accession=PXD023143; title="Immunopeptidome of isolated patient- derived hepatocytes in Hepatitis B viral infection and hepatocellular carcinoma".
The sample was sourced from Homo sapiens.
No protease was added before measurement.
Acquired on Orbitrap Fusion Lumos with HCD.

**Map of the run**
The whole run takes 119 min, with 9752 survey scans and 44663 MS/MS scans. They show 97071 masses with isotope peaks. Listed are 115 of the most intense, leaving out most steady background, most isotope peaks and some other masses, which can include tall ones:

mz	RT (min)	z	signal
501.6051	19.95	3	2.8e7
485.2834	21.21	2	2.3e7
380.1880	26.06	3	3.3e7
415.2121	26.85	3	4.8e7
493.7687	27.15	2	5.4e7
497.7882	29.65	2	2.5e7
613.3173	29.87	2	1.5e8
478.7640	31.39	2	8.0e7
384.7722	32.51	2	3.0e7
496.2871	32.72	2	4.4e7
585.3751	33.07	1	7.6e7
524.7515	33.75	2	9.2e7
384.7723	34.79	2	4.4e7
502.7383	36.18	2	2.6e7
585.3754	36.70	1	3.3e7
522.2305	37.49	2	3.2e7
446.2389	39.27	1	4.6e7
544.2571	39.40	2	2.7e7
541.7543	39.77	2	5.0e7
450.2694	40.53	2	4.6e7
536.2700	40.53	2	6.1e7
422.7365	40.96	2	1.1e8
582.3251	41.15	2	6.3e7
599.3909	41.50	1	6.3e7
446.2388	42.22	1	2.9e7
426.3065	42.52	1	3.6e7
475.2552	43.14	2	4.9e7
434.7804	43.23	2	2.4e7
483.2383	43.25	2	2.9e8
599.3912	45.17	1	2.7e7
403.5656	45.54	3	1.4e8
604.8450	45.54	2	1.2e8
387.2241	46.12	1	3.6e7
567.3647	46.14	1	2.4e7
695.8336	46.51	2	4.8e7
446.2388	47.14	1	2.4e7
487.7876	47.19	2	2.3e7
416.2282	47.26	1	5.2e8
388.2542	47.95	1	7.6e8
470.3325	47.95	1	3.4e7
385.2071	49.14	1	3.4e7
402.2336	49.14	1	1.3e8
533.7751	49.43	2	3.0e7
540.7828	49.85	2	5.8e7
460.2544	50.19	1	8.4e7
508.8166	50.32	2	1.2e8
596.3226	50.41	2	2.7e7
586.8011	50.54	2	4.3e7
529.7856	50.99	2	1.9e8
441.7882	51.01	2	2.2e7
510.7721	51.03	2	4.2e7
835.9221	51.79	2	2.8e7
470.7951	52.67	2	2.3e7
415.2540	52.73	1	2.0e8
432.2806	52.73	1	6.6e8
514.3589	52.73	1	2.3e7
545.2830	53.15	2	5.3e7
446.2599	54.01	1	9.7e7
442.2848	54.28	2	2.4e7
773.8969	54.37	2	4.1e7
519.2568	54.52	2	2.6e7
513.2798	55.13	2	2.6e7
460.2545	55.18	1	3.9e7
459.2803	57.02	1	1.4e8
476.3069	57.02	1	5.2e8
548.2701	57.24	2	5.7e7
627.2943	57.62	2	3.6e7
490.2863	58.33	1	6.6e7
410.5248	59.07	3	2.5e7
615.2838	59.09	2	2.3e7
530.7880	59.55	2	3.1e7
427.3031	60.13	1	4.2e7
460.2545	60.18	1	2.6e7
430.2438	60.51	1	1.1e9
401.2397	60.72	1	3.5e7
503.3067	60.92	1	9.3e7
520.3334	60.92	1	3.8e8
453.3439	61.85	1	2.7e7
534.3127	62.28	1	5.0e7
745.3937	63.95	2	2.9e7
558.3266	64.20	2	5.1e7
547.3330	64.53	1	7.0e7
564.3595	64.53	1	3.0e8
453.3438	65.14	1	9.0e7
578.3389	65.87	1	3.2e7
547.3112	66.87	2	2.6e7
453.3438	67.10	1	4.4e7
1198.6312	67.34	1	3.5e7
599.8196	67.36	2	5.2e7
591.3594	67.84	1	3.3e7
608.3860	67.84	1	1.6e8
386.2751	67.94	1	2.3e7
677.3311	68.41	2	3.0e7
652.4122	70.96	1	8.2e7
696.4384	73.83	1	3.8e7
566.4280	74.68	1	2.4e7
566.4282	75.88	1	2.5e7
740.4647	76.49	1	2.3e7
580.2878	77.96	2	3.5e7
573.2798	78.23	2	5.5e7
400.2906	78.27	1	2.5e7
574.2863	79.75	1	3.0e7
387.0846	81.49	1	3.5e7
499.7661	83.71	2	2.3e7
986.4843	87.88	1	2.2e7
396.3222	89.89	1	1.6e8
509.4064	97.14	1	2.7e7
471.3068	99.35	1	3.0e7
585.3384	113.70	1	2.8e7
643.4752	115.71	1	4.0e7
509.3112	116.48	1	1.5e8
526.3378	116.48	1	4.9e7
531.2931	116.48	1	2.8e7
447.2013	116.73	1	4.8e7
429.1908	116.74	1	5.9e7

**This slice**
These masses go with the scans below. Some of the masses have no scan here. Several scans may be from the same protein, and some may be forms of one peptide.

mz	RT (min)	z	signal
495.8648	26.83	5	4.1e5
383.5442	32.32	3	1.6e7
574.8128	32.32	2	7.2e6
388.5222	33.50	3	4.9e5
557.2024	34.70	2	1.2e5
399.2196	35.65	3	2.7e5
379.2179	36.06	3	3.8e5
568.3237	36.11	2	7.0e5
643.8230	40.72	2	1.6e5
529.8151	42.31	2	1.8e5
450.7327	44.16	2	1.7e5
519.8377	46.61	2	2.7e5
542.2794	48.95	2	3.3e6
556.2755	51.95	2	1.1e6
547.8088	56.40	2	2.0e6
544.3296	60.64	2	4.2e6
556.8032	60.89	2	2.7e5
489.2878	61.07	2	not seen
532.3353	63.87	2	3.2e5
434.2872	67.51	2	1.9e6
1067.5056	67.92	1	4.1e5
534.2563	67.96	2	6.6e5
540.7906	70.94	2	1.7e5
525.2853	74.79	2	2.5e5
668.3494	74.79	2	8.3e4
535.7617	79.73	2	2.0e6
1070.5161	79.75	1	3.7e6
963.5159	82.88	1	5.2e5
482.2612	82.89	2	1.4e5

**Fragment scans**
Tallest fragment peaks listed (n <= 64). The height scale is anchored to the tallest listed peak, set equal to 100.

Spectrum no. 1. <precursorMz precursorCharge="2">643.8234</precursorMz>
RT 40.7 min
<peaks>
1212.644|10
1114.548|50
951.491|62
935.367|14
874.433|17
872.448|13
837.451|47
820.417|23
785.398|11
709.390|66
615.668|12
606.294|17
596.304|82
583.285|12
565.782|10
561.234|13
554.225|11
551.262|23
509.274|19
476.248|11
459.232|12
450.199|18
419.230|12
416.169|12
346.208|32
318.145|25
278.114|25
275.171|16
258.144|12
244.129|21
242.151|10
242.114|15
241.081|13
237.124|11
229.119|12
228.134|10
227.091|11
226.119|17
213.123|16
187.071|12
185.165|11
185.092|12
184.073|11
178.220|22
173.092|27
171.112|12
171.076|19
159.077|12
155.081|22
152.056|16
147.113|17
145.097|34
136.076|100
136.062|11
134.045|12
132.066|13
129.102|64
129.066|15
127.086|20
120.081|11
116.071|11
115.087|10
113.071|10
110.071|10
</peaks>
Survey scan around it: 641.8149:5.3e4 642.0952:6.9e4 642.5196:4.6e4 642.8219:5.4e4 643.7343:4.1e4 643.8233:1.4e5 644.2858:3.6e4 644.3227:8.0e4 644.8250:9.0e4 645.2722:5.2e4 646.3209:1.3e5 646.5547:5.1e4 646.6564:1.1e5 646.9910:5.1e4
Fragment matches: y1-H2O 129.102, immonium Y 136.076, a2 145.097, y1 147.113, b2-H2O 155.081, b2 173.092, internal QL 242.151, y2-NH3 258.144, y2 275.171, internal YN 278.114, b3-H2O 318.145, y3 346.208, y7²⁺ 419.230, b4 450.199, y8²⁺ 476.248, y4 509.274, b5-NH3 561.234, y5 596.304, y6 709.390, y7-NH3 820.417, y7 837.451, y8 951.491, y9 1114.548
Best candidate: ATYNQLSYAQK
Conf.: 99%
Could also be: none
Protein: Stabilin-2 (STAB2, Q8WWQ8)

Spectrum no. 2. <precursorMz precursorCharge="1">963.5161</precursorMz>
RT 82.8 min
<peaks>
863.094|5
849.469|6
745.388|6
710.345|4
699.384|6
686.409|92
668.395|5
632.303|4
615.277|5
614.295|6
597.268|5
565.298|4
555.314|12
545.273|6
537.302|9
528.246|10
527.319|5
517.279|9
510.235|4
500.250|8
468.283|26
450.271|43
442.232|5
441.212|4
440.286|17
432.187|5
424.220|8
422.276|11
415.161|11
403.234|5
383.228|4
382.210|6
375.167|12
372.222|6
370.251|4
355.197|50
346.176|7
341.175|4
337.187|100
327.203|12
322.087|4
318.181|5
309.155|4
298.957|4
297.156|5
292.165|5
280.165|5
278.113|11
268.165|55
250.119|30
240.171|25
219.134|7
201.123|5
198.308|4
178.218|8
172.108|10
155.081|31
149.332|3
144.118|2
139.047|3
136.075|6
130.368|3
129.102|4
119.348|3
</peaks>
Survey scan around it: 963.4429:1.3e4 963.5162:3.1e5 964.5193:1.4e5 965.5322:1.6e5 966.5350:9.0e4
Fragment matches: immonium Y 136.075, y2-H2O 201.123, y2 219.134, a2 250.119, internal PGL 268.165, b2 278.113, internal PGLS 355.197, b3 375.167, b4-NH3 415.161, b4 432.187, internal PGLSI 468.283, a5 517.279, b5-NH3 528.246, b5 545.273, internal PGLSIS 555.314, b6-H2O 614.295, b6-NH3 615.277, b6 632.303, y7-H2O 668.395, y7 686.409, b7 745.388, y8 849.469
Best candidate: NYPGLSISL
Conf.: 99%
Could also be: none
Protein: Delta(3,5)-Delta(2,4)-dienoyl-CoA isomerase, mitochondrial (ECH1, Q13011)

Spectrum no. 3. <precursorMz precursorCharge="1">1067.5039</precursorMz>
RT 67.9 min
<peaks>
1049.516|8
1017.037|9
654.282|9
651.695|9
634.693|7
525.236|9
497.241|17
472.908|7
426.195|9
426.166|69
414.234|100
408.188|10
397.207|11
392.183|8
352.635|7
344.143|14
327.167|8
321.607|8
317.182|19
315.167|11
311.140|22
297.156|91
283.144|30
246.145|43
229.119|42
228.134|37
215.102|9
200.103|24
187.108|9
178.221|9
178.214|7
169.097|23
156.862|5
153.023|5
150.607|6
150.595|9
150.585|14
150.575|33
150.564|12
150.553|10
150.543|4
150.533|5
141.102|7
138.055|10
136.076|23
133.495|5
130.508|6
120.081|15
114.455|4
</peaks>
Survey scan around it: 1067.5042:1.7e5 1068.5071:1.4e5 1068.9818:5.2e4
Fragment matches: immonium F 120.081, immonium Y 136.076, internal PA-CO 141.102, internal PA 169.097, internal DV-CO 187.108, internal AQ 200.103, internal DV 215.102, y2-H2O 228.134, internal VE 229.119, y2 246.145, a2 283.144, internal PAQ 297.156, b2 311.140, y3 317.182, internal DVE 344.143, y4-NH3 397.207, y4 414.234, b3 426.166, internal EPAQ 426.195, a4 497.241, b4 525.236, b5 654.282
Best candidate: YFDVEPAQV
Conf.: 99%
Could also be: none
Protein: Protein YIPF3 (YIPF3, Q9GZM5)

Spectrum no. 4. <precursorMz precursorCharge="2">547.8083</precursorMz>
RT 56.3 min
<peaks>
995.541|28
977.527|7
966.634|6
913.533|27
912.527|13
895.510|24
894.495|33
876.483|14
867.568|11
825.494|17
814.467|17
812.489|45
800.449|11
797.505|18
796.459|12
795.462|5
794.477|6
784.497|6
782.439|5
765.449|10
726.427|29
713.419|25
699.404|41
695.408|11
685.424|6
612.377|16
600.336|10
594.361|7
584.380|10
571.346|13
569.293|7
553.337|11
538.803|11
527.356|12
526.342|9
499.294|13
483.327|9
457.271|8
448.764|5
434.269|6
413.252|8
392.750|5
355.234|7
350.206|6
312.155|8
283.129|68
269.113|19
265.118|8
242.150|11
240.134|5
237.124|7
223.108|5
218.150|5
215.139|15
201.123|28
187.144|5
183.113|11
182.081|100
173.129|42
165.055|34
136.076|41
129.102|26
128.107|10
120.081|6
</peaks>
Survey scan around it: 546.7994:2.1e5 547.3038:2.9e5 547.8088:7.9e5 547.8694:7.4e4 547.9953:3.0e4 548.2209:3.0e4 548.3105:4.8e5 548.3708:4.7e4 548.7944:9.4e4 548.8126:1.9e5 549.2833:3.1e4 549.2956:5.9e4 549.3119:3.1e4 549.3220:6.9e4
Fragment matches: immonium Y 136.076, a2 173.129, y1 182.081, b2-H2O 183.113, internal LT-CO 187.144, b2 201.123, internal LT 215.139, internal LQ 242.150, y2-H2O 265.118, y2 283.129, b3-H2O 312.155, b6²⁺ 350.206, internal LQL 355.234, b8²⁺ 457.271, internal KLQL 483.327, parent-H2O²⁺ 538.803, b5-H2O 553.337, b5 571.346, b6 699.404, y6 765.449, a7 784.497, b7-H2O 794.477, b7-NH3 795.462, b7 812.489, y7-H2O 876.483, y7 894.495, b8 913.533, y8-H2O 977.527, y8 995.541
Best candidate: VTEKLQLTY
Conf.: 99%
Could also be: none
Protein: Integrin alpha-9 (ITGA9, Q13797)

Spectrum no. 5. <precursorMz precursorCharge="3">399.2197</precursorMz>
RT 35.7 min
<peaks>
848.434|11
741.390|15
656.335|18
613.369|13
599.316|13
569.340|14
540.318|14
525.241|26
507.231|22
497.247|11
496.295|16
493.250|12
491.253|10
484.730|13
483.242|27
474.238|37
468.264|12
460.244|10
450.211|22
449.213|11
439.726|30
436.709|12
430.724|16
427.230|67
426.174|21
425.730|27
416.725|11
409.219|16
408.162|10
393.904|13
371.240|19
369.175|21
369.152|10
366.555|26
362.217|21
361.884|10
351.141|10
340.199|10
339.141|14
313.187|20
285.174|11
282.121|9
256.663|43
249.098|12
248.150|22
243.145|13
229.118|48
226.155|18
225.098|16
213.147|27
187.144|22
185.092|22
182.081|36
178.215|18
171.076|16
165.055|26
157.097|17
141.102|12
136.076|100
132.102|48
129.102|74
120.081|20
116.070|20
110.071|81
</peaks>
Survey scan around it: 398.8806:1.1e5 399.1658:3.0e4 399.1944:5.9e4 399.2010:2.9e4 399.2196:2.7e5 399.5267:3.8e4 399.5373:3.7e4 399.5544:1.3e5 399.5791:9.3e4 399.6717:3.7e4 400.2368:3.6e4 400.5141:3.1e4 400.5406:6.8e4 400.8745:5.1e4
Fragment matches: immonium H 110.071, y1 132.102, b3²⁺ 157.097, b2 185.092, internal GSH 282.121, b3 313.187, internal GGSH 339.141, internal PKN 340.199, internal GSHS 369.152, b4-H2O 409.219, b4 427.230, b9-H2O²⁺ 430.724, b9²⁺ 439.726, b10-H2O²⁺ 474.238, b10²⁺ 483.242, b5 540.318, y6 599.316, y7 656.335, b8 741.390
Best candidate: SPKNIGGSHSVL
Conf.: 99%
Could also be: none
Protein: Ferric-chelate reductase 1 (FRRS1, Q6ZNA5)

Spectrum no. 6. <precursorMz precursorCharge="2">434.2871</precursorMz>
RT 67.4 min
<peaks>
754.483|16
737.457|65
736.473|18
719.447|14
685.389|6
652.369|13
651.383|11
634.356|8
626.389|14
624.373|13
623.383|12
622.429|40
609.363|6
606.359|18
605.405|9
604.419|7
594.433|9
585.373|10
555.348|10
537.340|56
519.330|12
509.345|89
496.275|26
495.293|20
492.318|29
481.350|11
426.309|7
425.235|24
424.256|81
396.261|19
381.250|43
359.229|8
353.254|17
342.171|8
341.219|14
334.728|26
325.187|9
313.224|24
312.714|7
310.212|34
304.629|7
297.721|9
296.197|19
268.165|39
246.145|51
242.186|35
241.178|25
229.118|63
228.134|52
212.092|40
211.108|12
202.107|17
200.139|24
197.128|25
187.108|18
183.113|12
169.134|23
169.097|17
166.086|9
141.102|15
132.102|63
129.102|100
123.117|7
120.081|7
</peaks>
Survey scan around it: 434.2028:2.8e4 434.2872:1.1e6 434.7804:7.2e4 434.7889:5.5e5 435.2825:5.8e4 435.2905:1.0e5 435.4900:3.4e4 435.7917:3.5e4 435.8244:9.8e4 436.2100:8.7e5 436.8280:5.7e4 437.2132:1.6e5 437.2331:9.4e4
Fragment matches: y1 132.102, b4-NH3²⁺ 197.128, y2-H2O 228.134, y2-NH3 229.118, b2 242.186, y2 246.145, internal APV 268.165, b3-NH3 296.197, internal PVL 310.212, b3 313.224, y3-H2O 341.219, y3 359.229, internal APVL 381.250, internal KAPV 396.261, internal PVLN 424.256, a5 481.350, b5-NH3 492.318, b5 509.345, y5 555.348, a6 594.433, b6-H2O 604.419, b6-NH3 605.405, y6-NH3 609.363, b6 622.429, y6 626.389, b7-NH3 719.447, b7 736.473, y7-NH3 737.457, y7 754.483
Best candidate: LKAPVLNL
Conf.: 90%
Could also be: none
Protein: Starch-binding domain-containing protein 1 (STBD1, O95210)

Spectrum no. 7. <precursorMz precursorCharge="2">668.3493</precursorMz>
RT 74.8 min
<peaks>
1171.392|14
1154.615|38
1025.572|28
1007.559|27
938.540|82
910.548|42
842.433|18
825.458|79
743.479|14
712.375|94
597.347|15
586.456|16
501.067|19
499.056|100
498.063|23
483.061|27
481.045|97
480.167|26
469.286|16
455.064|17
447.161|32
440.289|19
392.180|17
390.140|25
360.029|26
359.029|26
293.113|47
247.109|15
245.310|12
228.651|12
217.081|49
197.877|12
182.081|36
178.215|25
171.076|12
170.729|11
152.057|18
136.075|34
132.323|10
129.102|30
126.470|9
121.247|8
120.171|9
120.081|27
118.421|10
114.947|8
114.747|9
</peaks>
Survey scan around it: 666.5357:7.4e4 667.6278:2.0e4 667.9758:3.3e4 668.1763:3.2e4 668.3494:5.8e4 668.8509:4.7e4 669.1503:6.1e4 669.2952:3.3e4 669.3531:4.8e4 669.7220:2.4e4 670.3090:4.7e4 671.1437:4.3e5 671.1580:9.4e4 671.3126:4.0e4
Fragment matches: immonium Y 136.075, y1 182.081, y2-H2O 293.113, b4 469.286, b5 597.347, b6 712.375, b7 825.458, a8 910.548, b8 938.540, b9-H2O 1007.559, b9 1025.572, b10 1154.615
Best candidate: RQALQDLLSEY
Conf.: 99%
Could also be: none
Protein: Catenin alpha-1 (CTNNA1, P35221) (or a close relative)

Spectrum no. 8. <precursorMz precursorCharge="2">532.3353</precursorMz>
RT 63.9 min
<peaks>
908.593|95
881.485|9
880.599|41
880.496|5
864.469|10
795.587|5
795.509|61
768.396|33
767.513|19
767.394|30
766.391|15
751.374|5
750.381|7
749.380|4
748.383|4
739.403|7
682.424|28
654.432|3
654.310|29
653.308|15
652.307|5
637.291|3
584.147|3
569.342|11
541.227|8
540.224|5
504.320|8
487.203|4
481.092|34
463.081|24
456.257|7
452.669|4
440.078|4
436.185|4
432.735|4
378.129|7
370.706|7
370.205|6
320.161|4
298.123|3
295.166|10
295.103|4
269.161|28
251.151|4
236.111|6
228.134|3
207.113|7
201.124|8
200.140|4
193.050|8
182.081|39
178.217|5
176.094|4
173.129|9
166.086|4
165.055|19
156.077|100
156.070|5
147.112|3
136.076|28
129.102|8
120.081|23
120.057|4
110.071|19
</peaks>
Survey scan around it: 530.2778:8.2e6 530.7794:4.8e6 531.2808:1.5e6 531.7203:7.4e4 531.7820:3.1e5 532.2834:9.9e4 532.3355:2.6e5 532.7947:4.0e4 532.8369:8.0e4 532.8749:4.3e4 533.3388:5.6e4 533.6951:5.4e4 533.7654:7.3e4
Fragment matches: immonium H 110.071, y1 156.077, y2-H2O 251.151, y2 269.161, b4 456.257, b5 569.342, a6 654.432, b6 682.424, a7 767.513, b7 795.509, a8 880.599, b8 908.593
Best candidate: RVAELLLLH
Conf.: 98%
Could also be: none
Protein: Cyclin-dependent kinase inhibitor 2A (CDKN2A, P42771) (or a close relative)

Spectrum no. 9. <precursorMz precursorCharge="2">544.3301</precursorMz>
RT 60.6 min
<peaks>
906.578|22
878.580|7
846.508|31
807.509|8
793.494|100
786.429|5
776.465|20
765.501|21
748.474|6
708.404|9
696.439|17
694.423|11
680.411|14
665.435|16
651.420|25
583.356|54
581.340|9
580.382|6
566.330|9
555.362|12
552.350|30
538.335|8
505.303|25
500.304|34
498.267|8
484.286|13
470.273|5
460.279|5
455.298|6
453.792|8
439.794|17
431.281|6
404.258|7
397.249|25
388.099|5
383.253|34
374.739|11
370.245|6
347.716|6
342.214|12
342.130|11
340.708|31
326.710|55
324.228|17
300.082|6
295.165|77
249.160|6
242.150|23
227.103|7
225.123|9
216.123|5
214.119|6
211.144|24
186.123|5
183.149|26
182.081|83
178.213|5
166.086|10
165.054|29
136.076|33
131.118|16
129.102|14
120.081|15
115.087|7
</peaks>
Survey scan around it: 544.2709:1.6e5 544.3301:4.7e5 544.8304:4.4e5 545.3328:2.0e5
Fragment matches: immonium Y 136.076, y1 182.081, internal PI-CO 183.149, internal NV-CO 186.123, internal PI 211.144, internal NV 214.119, b2-NH3 225.123, b2 242.150, y2 295.165, internal PIL 324.228, b6²⁺ 340.708, internal KNV 342.214, b3 370.245, b7²⁺ 397.249, b8²⁺ 453.792, internal QKNV 470.273, b4 484.286, y4 505.303, a5 555.362, b5-NH3 566.330, b5 583.356, b6 680.411, a7 765.501, b7-NH3 776.465, b7 793.494, y7 846.508, a8 878.580, b8 906.578
Best candidate: LQKNVPILY
Conf.: 99%
Could also be: none
Protein: Catenin alpha-1 (CTNNA1, P35221)

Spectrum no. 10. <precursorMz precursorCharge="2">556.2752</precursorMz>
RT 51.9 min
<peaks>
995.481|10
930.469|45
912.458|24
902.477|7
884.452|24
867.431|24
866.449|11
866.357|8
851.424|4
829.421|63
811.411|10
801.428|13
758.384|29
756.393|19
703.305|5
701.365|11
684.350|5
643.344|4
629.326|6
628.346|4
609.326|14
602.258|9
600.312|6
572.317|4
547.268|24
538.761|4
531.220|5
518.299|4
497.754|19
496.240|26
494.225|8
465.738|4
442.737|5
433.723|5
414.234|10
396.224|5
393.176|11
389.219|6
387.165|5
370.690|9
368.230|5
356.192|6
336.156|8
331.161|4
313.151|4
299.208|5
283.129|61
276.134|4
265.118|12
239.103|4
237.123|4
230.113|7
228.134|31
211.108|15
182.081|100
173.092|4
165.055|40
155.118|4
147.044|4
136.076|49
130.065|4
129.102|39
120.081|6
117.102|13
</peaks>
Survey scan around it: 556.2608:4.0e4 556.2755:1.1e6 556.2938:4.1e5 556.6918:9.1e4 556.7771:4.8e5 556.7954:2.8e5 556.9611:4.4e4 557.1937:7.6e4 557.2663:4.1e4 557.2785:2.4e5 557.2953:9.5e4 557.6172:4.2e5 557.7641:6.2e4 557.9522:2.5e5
Fragment matches: immonium Y 136.076, internal AT 173.092, y1 182.081, internal TGA 230.113, y2-H2O 265.118, y2 283.129, b3 299.208, internal TGAT 331.161, y3-H2O 336.156, b7-H2O²⁺ 370.690, y4-H2O 393.176, b4-H2O 396.224, b4 414.234, b9²⁺ 465.738, y5-H2O 494.225, parent-H2O²⁺ 547.268, a5 572.317, b5 600.312, b6 701.365, b7 758.384, a8 801.428, b8-H2O 811.411, b8 829.421, a9 902.477, b9-H2O 912.458, b9 930.469
Best candidate: KVADWTGATY
Conf.: 99%
Could also be: none
Protein: Eukaryotic translation initiation factor 3 subunit D (EIF3D, O15371)

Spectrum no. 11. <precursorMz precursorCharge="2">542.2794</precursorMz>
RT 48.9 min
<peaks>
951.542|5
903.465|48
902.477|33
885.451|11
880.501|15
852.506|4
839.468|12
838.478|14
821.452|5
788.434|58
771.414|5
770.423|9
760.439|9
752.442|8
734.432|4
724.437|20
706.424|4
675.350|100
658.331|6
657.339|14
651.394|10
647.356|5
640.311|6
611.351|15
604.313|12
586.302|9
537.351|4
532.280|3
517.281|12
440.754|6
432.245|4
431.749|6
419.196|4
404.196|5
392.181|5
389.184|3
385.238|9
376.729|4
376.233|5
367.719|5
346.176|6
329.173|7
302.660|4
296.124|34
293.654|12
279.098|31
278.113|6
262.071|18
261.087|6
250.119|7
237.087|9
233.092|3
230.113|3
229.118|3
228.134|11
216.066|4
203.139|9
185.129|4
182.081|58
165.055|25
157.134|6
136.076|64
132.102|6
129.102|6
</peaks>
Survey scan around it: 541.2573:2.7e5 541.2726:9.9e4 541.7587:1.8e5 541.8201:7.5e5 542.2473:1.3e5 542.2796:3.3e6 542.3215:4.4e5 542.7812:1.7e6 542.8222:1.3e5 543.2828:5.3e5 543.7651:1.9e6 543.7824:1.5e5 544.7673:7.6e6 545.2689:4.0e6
Fragment matches: immonium Y 136.076, internal AL-CO 157.134, y1 182.081, internal AL 185.129, internal LN 228.134, y2-H2O 278.113, y2-NH3 279.098, b5-H2O²⁺ 293.654, y2 296.124, b5²⁺ 302.660, b6-H2O²⁺ 329.173, internal QM(ox)L 389.184, y3-NH3 392.181, b3 404.196, internal M(ox)LSA 419.196, b4 517.281, b5-H2O 586.302, b5 604.313, b6-CH4SO 611.351, a6 647.356, b6-H2O 657.339, b6 675.350, b7-CH4SO 724.437, a7 760.439, b7-H2O 770.423, b7-NH3 771.414, b7 788.434, b8-CH4SO 838.478, b8-NH3 885.451, b8 902.477
Best candidate: KQM(ox)LSALNY
Conf.: 99%
Could also be: none
Protein: Protein mono-ADP-ribosyltransferase PARP14 (PARP14, Q460N5)

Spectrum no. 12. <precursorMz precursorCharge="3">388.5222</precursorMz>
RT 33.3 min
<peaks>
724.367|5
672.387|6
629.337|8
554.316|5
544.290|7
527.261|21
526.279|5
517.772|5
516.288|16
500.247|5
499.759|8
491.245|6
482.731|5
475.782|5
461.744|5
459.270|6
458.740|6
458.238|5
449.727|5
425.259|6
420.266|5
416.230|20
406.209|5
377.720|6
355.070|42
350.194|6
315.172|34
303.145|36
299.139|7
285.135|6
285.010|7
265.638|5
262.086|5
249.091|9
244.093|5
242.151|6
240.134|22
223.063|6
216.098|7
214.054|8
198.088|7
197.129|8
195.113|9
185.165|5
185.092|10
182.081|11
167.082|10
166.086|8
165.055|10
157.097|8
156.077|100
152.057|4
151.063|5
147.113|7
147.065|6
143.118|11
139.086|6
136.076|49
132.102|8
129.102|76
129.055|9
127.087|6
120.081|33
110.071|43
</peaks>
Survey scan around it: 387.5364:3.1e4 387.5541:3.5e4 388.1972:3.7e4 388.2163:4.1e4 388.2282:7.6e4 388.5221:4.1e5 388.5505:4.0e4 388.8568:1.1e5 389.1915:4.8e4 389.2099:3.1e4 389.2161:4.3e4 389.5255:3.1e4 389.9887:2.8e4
Fragment matches: immonium H 110.071, immonium F 120.081, y1 156.077, b2-CH4SO 185.092, b2 249.091, y2-H2O 285.135, y2 303.145, y3 416.230, y7-NH3²⁺ 449.727, y7²⁺ 458.238, y7²⁺ M+1 458.740, internal NEKQ 500.247, y4-H2O 526.279, y4-NH3 527.261, y4 544.290, y5 672.387
Best candidate: TM(ox)NEKQLFH
Conf.: 99%
Could also be: none
Protein: Protein mono-ADP-ribosyltransferase PARP14 (PARP14, Q460N5)

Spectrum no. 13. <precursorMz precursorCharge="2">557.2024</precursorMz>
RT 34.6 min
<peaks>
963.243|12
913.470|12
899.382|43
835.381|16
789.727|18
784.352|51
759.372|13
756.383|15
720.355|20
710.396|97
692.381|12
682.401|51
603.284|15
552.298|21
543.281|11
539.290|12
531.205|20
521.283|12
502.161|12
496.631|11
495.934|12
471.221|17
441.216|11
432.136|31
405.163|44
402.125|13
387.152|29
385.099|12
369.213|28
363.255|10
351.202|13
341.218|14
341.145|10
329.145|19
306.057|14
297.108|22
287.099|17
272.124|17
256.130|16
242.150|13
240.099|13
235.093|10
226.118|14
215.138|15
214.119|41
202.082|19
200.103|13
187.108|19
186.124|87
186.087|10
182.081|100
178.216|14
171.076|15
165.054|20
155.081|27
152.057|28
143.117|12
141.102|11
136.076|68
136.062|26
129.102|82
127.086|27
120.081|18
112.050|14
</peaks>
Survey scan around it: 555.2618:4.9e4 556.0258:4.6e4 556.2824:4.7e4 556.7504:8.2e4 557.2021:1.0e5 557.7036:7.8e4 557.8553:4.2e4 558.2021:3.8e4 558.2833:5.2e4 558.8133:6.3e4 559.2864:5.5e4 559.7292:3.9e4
Fragment matches: immonium Y 136.076, y1 182.081, b2 202.082, y2 297.108, b4 432.136, b5 531.205
Best candidate: NSDDVDGNDY
Conf.: 90%
Could also be: none
Protein: Homeobox-containing protein 1 (HMBOX1, Q6NT76)

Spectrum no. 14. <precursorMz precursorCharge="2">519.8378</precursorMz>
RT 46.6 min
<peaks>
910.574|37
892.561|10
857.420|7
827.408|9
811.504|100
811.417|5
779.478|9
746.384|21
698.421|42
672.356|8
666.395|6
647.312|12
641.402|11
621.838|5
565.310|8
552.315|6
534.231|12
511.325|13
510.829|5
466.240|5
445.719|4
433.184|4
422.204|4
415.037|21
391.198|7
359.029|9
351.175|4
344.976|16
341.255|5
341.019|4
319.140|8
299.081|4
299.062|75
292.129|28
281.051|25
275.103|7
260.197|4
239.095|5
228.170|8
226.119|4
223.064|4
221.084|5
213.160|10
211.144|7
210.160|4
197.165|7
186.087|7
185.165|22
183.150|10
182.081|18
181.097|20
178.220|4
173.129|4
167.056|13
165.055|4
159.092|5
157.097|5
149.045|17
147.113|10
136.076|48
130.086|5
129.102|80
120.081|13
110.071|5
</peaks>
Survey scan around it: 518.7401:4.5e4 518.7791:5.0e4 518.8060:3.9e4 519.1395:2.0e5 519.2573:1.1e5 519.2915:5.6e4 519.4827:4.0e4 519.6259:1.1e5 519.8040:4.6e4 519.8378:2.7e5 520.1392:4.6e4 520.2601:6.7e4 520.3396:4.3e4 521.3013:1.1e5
Fragment matches: y1-H2O 129.102, y1-NH3 130.086, y1 147.113, b2-H2O 210.160, b2-NH3 211.144, b2 228.170, y2 260.197, b3 341.255, parent-H2O²⁺ 510.829, parent-NH3²⁺ 511.325, y6 641.402, b7 666.395, y7 698.421, b8 779.478, y8 811.504, b9 892.561, y9 910.574
Best candidate: KVLGPNGLLK
Conf.: 99%
Could also be: none
Protein: ATP-binding cassette sub-family C member 2 (ABCC2, Q92887)

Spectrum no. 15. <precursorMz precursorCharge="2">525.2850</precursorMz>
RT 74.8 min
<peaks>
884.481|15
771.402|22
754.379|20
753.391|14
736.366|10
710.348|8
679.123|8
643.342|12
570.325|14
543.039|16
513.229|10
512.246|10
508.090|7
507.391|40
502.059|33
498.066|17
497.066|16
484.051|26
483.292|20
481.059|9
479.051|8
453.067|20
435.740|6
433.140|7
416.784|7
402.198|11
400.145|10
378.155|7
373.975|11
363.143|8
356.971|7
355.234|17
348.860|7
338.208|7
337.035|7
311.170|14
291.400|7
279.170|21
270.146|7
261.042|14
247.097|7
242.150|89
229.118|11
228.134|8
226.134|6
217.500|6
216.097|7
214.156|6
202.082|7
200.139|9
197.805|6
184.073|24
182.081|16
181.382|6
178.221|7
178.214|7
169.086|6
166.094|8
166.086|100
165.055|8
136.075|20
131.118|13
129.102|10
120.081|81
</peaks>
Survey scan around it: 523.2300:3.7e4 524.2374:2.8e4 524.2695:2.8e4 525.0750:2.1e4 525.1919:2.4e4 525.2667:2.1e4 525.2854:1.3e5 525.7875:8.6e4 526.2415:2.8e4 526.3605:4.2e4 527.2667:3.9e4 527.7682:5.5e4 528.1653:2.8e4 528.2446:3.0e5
Fragment matches: immonium F 120.081, y1 166.086, internal SN-H2O 184.073, internal NL-CO 200.139, internal SN 202.082, a2 214.156, internal QS 216.097, internal NL 228.134, b2 242.150, y2 279.170, b3-NH3 338.208, b3 355.234, internal SSNL 402.198, b4 483.292, b5 570.325, b7-H2O 753.391, b7-NH3 754.379, b7 771.402, b8 884.481
Best candidate: LQIQSSNLF
Conf.: 99%
Could also be: none
Protein: Integrin alpha-V (ITGAV, P06756)

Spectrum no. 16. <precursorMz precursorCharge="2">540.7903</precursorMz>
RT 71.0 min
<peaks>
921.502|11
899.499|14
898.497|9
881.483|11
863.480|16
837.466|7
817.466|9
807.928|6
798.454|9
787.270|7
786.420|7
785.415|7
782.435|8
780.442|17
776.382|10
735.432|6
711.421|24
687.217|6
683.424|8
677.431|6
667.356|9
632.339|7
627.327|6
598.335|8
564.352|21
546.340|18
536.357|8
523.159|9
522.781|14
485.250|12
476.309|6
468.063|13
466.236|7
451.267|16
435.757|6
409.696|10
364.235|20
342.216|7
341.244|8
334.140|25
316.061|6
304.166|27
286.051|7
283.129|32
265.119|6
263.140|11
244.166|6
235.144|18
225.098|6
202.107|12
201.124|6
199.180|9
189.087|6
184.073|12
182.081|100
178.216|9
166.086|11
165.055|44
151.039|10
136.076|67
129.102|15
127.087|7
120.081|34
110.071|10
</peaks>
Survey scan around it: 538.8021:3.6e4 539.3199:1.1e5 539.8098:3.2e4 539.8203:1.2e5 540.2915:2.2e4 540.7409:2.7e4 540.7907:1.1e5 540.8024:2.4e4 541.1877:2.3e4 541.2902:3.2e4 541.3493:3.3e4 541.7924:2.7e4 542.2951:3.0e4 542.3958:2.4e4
Fragment matches: immonium H 110.071, immonium F 120.081, immonium Y 136.076, y1 182.081, internal ST 189.087, a2 199.180, internal SL 201.124, internal HS 225.098, y2-H2O 265.119, y2 283.129, b3 364.235, b4 451.267, internal HSLF 485.250, a5 536.357, b5-H2O 546.340, b5 564.352, a6 683.424, b6 711.421, b7-H2O 780.442, b7 798.454, b8-H2O 881.483, b8 899.499
Best candidate: ILHSLFSTY
Conf.: 99%
Could also be: none
Protein: Ran-binding protein 6 (RANBP6, O60518)

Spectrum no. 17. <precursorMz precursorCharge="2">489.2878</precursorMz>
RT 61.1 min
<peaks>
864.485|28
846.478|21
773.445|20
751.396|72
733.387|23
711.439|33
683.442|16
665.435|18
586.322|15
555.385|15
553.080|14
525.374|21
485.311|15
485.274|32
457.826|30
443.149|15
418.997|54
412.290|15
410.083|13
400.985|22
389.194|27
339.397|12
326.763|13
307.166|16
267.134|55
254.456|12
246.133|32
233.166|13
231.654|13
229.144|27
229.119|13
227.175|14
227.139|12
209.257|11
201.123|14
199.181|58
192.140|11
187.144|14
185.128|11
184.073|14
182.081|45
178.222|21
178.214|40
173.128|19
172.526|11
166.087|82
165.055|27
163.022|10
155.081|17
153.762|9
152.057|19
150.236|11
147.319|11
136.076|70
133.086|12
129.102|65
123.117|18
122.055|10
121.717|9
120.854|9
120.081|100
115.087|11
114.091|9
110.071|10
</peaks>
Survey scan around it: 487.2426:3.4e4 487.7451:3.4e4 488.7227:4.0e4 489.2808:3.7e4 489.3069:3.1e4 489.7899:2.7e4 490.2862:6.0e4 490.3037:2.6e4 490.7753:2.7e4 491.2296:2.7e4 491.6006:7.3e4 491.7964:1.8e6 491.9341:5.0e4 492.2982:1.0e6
Fragment matches: immonium F 120.081, y1 166.087, a2 199.181, b2 227.175, y2 267.134, b4 412.290, b5 525.374, a7 683.442, b7 711.439, y7-H2O 733.387, y7 751.396, y8-H2O 846.478, y8 864.485
Best candidate: ILKGIGETF
Conf.: 99%
Could also be: none
Protein: Retinoblastoma-like protein 1 (RBL1, P28749)

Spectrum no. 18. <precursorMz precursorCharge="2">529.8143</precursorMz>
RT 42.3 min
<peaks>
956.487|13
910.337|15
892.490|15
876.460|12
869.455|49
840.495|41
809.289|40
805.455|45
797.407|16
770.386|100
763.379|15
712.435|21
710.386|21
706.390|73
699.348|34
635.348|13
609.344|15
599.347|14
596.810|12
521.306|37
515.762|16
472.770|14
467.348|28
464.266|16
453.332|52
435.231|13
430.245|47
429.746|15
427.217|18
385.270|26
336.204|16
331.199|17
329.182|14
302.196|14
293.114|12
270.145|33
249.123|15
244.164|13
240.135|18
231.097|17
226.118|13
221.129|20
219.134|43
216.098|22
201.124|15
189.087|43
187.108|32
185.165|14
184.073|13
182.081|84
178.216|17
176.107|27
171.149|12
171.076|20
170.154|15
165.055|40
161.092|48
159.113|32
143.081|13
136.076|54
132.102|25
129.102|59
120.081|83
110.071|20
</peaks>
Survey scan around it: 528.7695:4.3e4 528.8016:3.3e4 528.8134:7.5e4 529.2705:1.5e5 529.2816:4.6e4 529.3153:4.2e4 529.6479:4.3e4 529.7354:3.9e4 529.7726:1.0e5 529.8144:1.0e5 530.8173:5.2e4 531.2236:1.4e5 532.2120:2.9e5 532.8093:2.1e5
Fragment matches: y1 132.102, y2-H2O 201.124, y2 219.134, b2-NH3 240.135, y3-H2O 329.182, b8²⁺ 464.266, parent-NH3²⁺ 521.306, b5 599.347, b6 712.435, b7 840.495
Best candidate: KQKVDLQSL
Conf.: 85%
Could also be: none
Protein: Protein dpy-30 homolog (DPY30, Q9C005)

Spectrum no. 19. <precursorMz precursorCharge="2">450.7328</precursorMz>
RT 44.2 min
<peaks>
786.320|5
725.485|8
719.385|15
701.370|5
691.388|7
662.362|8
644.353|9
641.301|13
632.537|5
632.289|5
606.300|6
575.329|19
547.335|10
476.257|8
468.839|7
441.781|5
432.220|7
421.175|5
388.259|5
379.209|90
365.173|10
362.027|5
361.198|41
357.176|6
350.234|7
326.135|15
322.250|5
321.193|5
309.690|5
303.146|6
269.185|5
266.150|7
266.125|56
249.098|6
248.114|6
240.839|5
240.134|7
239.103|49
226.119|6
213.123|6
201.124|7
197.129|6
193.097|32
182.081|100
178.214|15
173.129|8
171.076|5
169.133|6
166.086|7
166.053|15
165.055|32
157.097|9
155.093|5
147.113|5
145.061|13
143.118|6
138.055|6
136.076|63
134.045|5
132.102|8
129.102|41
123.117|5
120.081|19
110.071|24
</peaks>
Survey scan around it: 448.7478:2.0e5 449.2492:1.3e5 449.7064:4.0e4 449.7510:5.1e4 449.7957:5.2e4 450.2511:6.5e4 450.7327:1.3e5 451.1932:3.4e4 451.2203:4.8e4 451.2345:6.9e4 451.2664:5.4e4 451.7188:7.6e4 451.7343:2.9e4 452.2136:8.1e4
Fragment matches: immonium H 110.071, immonium Y 136.076, internal SG 145.061, internal PV-CO 169.133, y1 182.081, internal PV 197.129, y2 239.103, b2-H2O 248.114, b2-NH3 249.098, b2 266.125, y3 326.135, b3-H2O 361.198, b3 379.209, b4 476.257, a5 547.335, b5 575.329, b6-H2O 644.353, b6 662.362, a7 691.388, b7-H2O 701.370, b7 719.385
Best candidate: HQLPVSGY
Conf.: 99%
Could also be: none
Protein: Retinoic acid receptor alpha (RARA, P10276)

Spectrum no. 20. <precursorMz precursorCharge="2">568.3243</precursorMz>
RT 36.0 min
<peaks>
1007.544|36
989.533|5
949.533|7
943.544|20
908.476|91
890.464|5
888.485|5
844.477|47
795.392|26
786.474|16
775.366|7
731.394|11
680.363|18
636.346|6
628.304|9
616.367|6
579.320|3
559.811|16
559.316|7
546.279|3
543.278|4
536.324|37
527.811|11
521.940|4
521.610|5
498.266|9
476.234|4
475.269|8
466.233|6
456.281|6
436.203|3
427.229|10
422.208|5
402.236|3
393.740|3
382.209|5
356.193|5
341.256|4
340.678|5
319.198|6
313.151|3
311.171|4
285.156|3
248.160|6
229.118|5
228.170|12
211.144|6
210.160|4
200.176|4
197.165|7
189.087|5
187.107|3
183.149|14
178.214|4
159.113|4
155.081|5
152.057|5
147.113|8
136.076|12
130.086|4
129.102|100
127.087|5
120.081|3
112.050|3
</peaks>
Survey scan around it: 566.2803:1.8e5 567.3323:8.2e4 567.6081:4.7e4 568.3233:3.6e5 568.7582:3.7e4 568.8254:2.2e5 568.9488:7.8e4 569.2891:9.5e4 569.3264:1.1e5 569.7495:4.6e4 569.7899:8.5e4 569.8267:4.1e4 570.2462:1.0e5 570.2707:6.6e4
Fragment matches: y1-H2O 129.102, y1-NH3 130.086, y1 147.113, a2 200.176, b2-H2O 210.160, b2-NH3 211.144, b2 228.170, y2 248.160, y3 319.198, b3 341.256, y4-CH4SO 402.236, b4 456.281, y4 466.233, parent-CH4SO²⁺ 536.324, parent-H2O²⁺ 559.316, parent-NH3²⁺ 559.811, y5 579.320, y6-CH4SO 616.367, y6 680.363, y7-CH4SO 731.394, y7 795.392, y8-CH4SO 844.477, b8 888.485, y8-H2O 890.464, y8 908.476, y9-CH4SO 943.544, b9 989.533, y9 1007.544
Best candidate: KVLDTIM(ox)ATK
Conf.: 99%
Could also be: none
Protein: Protein mono-ADP-ribosyltransferase PARP14 (PARP14, Q460N5)

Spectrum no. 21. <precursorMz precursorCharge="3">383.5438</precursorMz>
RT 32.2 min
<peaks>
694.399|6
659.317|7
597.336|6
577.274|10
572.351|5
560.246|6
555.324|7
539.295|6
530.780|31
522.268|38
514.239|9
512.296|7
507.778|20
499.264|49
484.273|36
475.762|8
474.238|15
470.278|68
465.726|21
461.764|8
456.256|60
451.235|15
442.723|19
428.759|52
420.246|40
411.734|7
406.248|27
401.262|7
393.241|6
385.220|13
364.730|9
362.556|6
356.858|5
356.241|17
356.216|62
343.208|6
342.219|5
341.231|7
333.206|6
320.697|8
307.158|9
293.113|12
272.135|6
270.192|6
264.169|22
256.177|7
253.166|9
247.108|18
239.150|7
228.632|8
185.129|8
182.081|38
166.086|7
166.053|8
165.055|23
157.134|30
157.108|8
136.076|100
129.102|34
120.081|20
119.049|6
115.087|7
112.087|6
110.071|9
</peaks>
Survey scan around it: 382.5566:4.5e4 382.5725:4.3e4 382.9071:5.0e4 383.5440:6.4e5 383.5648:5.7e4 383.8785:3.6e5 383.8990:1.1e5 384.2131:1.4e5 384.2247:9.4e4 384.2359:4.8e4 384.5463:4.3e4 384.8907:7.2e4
Fragment matches: immonium R-NH3 112.087, immonium Y 136.076, a2 157.134, y1 182.081, b2 185.129, b4²⁺ 228.632, internal VR 256.177, internal LR 270.192, internal RD 272.135, y2-NH3 293.113, b3 341.231, b6²⁺ 356.216, internal LRD 385.220, b7-NH3²⁺ 411.734, b7²⁺ 420.246, b4 456.256, y7-NH3²⁺ 474.238, b8-NH3²⁺ 475.762, b8²⁺ 484.273, internal DVRQ 499.264, internal VRQQ 512.296, y8-NH3²⁺ 530.780, y8²⁺ 539.295, b5 555.324, y4-NH3 577.274, b6-NH3 694.399
Best candidate: ALRDVRQQY
Conf.: 99%
Could also be: none
Protein: Vimentin (VIM, P08670)

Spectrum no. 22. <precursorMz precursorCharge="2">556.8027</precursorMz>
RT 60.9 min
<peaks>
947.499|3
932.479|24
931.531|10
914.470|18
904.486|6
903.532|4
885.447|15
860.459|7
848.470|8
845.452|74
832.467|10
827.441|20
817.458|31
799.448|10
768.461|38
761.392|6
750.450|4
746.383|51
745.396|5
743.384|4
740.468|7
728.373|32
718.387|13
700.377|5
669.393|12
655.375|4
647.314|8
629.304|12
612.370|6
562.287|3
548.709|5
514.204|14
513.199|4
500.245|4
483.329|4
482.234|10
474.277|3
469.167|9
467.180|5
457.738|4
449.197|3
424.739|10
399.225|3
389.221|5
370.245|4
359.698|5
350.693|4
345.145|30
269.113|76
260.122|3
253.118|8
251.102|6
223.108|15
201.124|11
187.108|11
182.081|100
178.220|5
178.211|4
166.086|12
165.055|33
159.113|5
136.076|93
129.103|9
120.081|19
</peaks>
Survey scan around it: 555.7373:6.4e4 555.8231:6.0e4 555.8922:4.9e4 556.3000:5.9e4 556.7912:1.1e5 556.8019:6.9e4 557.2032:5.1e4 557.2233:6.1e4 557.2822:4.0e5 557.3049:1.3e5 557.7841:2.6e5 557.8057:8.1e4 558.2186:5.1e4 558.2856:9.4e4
Fragment matches: immonium Y 136.076, y1 182.081, y2 345.145, b3 370.245, internal LEGV 399.225, b4 483.329, b5 612.370, b6 669.393, a7 740.468, b7-H2O 750.450, b7 768.461, a8 903.532, b8 931.531
Best candidate: KQILEGVYY
Conf.: 99%
Could also be: none
Protein: Serine/threonine-protein kinase 17B (STK17B, O94768)

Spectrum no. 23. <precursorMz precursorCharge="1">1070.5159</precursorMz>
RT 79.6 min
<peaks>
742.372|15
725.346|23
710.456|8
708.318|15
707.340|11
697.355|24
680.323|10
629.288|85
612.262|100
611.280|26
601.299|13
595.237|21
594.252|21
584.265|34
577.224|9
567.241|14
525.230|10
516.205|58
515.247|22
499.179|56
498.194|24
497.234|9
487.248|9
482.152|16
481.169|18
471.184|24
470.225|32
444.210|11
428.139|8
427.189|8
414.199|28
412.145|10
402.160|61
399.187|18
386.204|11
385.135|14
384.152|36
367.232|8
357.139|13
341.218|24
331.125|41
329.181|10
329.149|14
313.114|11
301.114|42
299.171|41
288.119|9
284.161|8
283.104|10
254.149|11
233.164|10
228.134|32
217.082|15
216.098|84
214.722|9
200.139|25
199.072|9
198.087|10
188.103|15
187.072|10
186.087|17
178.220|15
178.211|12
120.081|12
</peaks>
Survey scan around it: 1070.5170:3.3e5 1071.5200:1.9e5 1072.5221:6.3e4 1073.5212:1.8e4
Fragment matches: immonium F 120.081, internal AN 186.087, internal DA 187.072, a2 188.103, internal TD-H2O 199.072, internal NI-CO 200.139, b2 216.098, internal TD 217.082, internal NI 228.134, internal TDA 288.119, internal ANI 299.171, internal DAN 301.114, y2 329.149, b3 331.125, internal NIL 341.218, b4-H2O 384.152, b4-NH3 385.135, b4 402.160, internal DANI 414.199, b5-H2O 498.194, b5-NH3 499.179, b5 516.205, b6-H2O 611.280, b6-NH3 612.262, b6 629.288, b7-NH3 725.346, b7 742.372
Best candidate: NTDANILFY
Conf.: 99%
Could also be: none
Protein: Glycosyltransferase 8 domain-containing protein 2 (GLT8D2, Q9H1C3)

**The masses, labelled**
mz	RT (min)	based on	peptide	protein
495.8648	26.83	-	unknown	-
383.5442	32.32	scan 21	ALRDVRQQY	VIM
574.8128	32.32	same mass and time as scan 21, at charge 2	ALRDVRQQY	VIM
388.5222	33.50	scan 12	TM(ox)NEKQLFH	PARP14
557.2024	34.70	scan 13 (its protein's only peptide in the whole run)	NSDDVDGNDY	HMBOX1 (rests on one peptide)
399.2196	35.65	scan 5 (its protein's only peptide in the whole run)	SPKNIGGSHSVL	FRRS1 (rests on one peptide)
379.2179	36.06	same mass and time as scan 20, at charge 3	KVLDTIM(ox)ATK	PARP14
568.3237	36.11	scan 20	KVLDTIM(ox)ATK	PARP14
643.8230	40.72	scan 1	ATYNQLSYAQK	STAB2
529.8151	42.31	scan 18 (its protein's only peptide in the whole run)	KQKVDLQSL	DPY30 (rests on one peptide)
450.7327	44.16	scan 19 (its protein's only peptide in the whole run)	HQLPVSGY	RARA (rests on one peptide)
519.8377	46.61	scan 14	KVLGPNGLLK	ABCC2
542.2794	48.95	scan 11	KQM(ox)LSALNY	PARP14
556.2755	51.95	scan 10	KVADWTGATY	EIF3D
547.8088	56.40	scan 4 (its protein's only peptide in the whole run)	VTEKLQLTY	ITGA9 (rests on one peptide)
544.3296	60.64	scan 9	LQKNVPILY	CTNNA1
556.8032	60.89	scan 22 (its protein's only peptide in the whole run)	KQILEGVYY	STK17B (rests on one peptide)
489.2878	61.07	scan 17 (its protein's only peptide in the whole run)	ILKGIGETF	RBL1 (rests on one peptide)
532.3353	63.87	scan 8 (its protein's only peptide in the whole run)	RVAELLLLH	CDKN2A (or a close relative) (rests on one peptide)
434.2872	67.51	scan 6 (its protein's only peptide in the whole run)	LKAPVLNL	STBD1 (rests on one peptide)
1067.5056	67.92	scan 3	YFDVEPAQV	YIPF3
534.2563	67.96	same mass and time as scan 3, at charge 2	YFDVEPAQV	YIPF3
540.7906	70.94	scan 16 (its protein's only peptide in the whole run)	ILHSLFSTY	RANBP6 (rests on one peptide)
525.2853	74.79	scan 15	LQIQSSNLF	ITGAV
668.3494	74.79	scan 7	RQALQDLLSEY	CTNNA1 (or a close relative)
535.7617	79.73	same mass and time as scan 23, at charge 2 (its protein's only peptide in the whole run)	NTDANILFY	GLT8D2 (rests on one peptide)
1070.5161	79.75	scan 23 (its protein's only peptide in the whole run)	NTDANILFY	GLT8D2 (rests on one peptide)
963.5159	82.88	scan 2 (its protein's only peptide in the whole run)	NYPGLSISL	ECH1 (rests on one peptide)
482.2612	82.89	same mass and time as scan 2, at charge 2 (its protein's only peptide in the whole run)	NYPGLSISL	ECH1 (rests on one peptide)

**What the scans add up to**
- Scans 7 and 9: 2 peptides of Catenin alpha-1 (CTNNA1, P35221). These scans cover residues 214-222 and 341-351 of its 906 residues. 1 of the peptides could also come from a close relative.
- Scans 11, 12 and 20: 3 peptides of Protein mono-ADP-ribosyltransferase PARP14 (PARP14, Q460N5). These scans cover residues 278-287, 590-598 and 1674-1682 of its 1801 residues.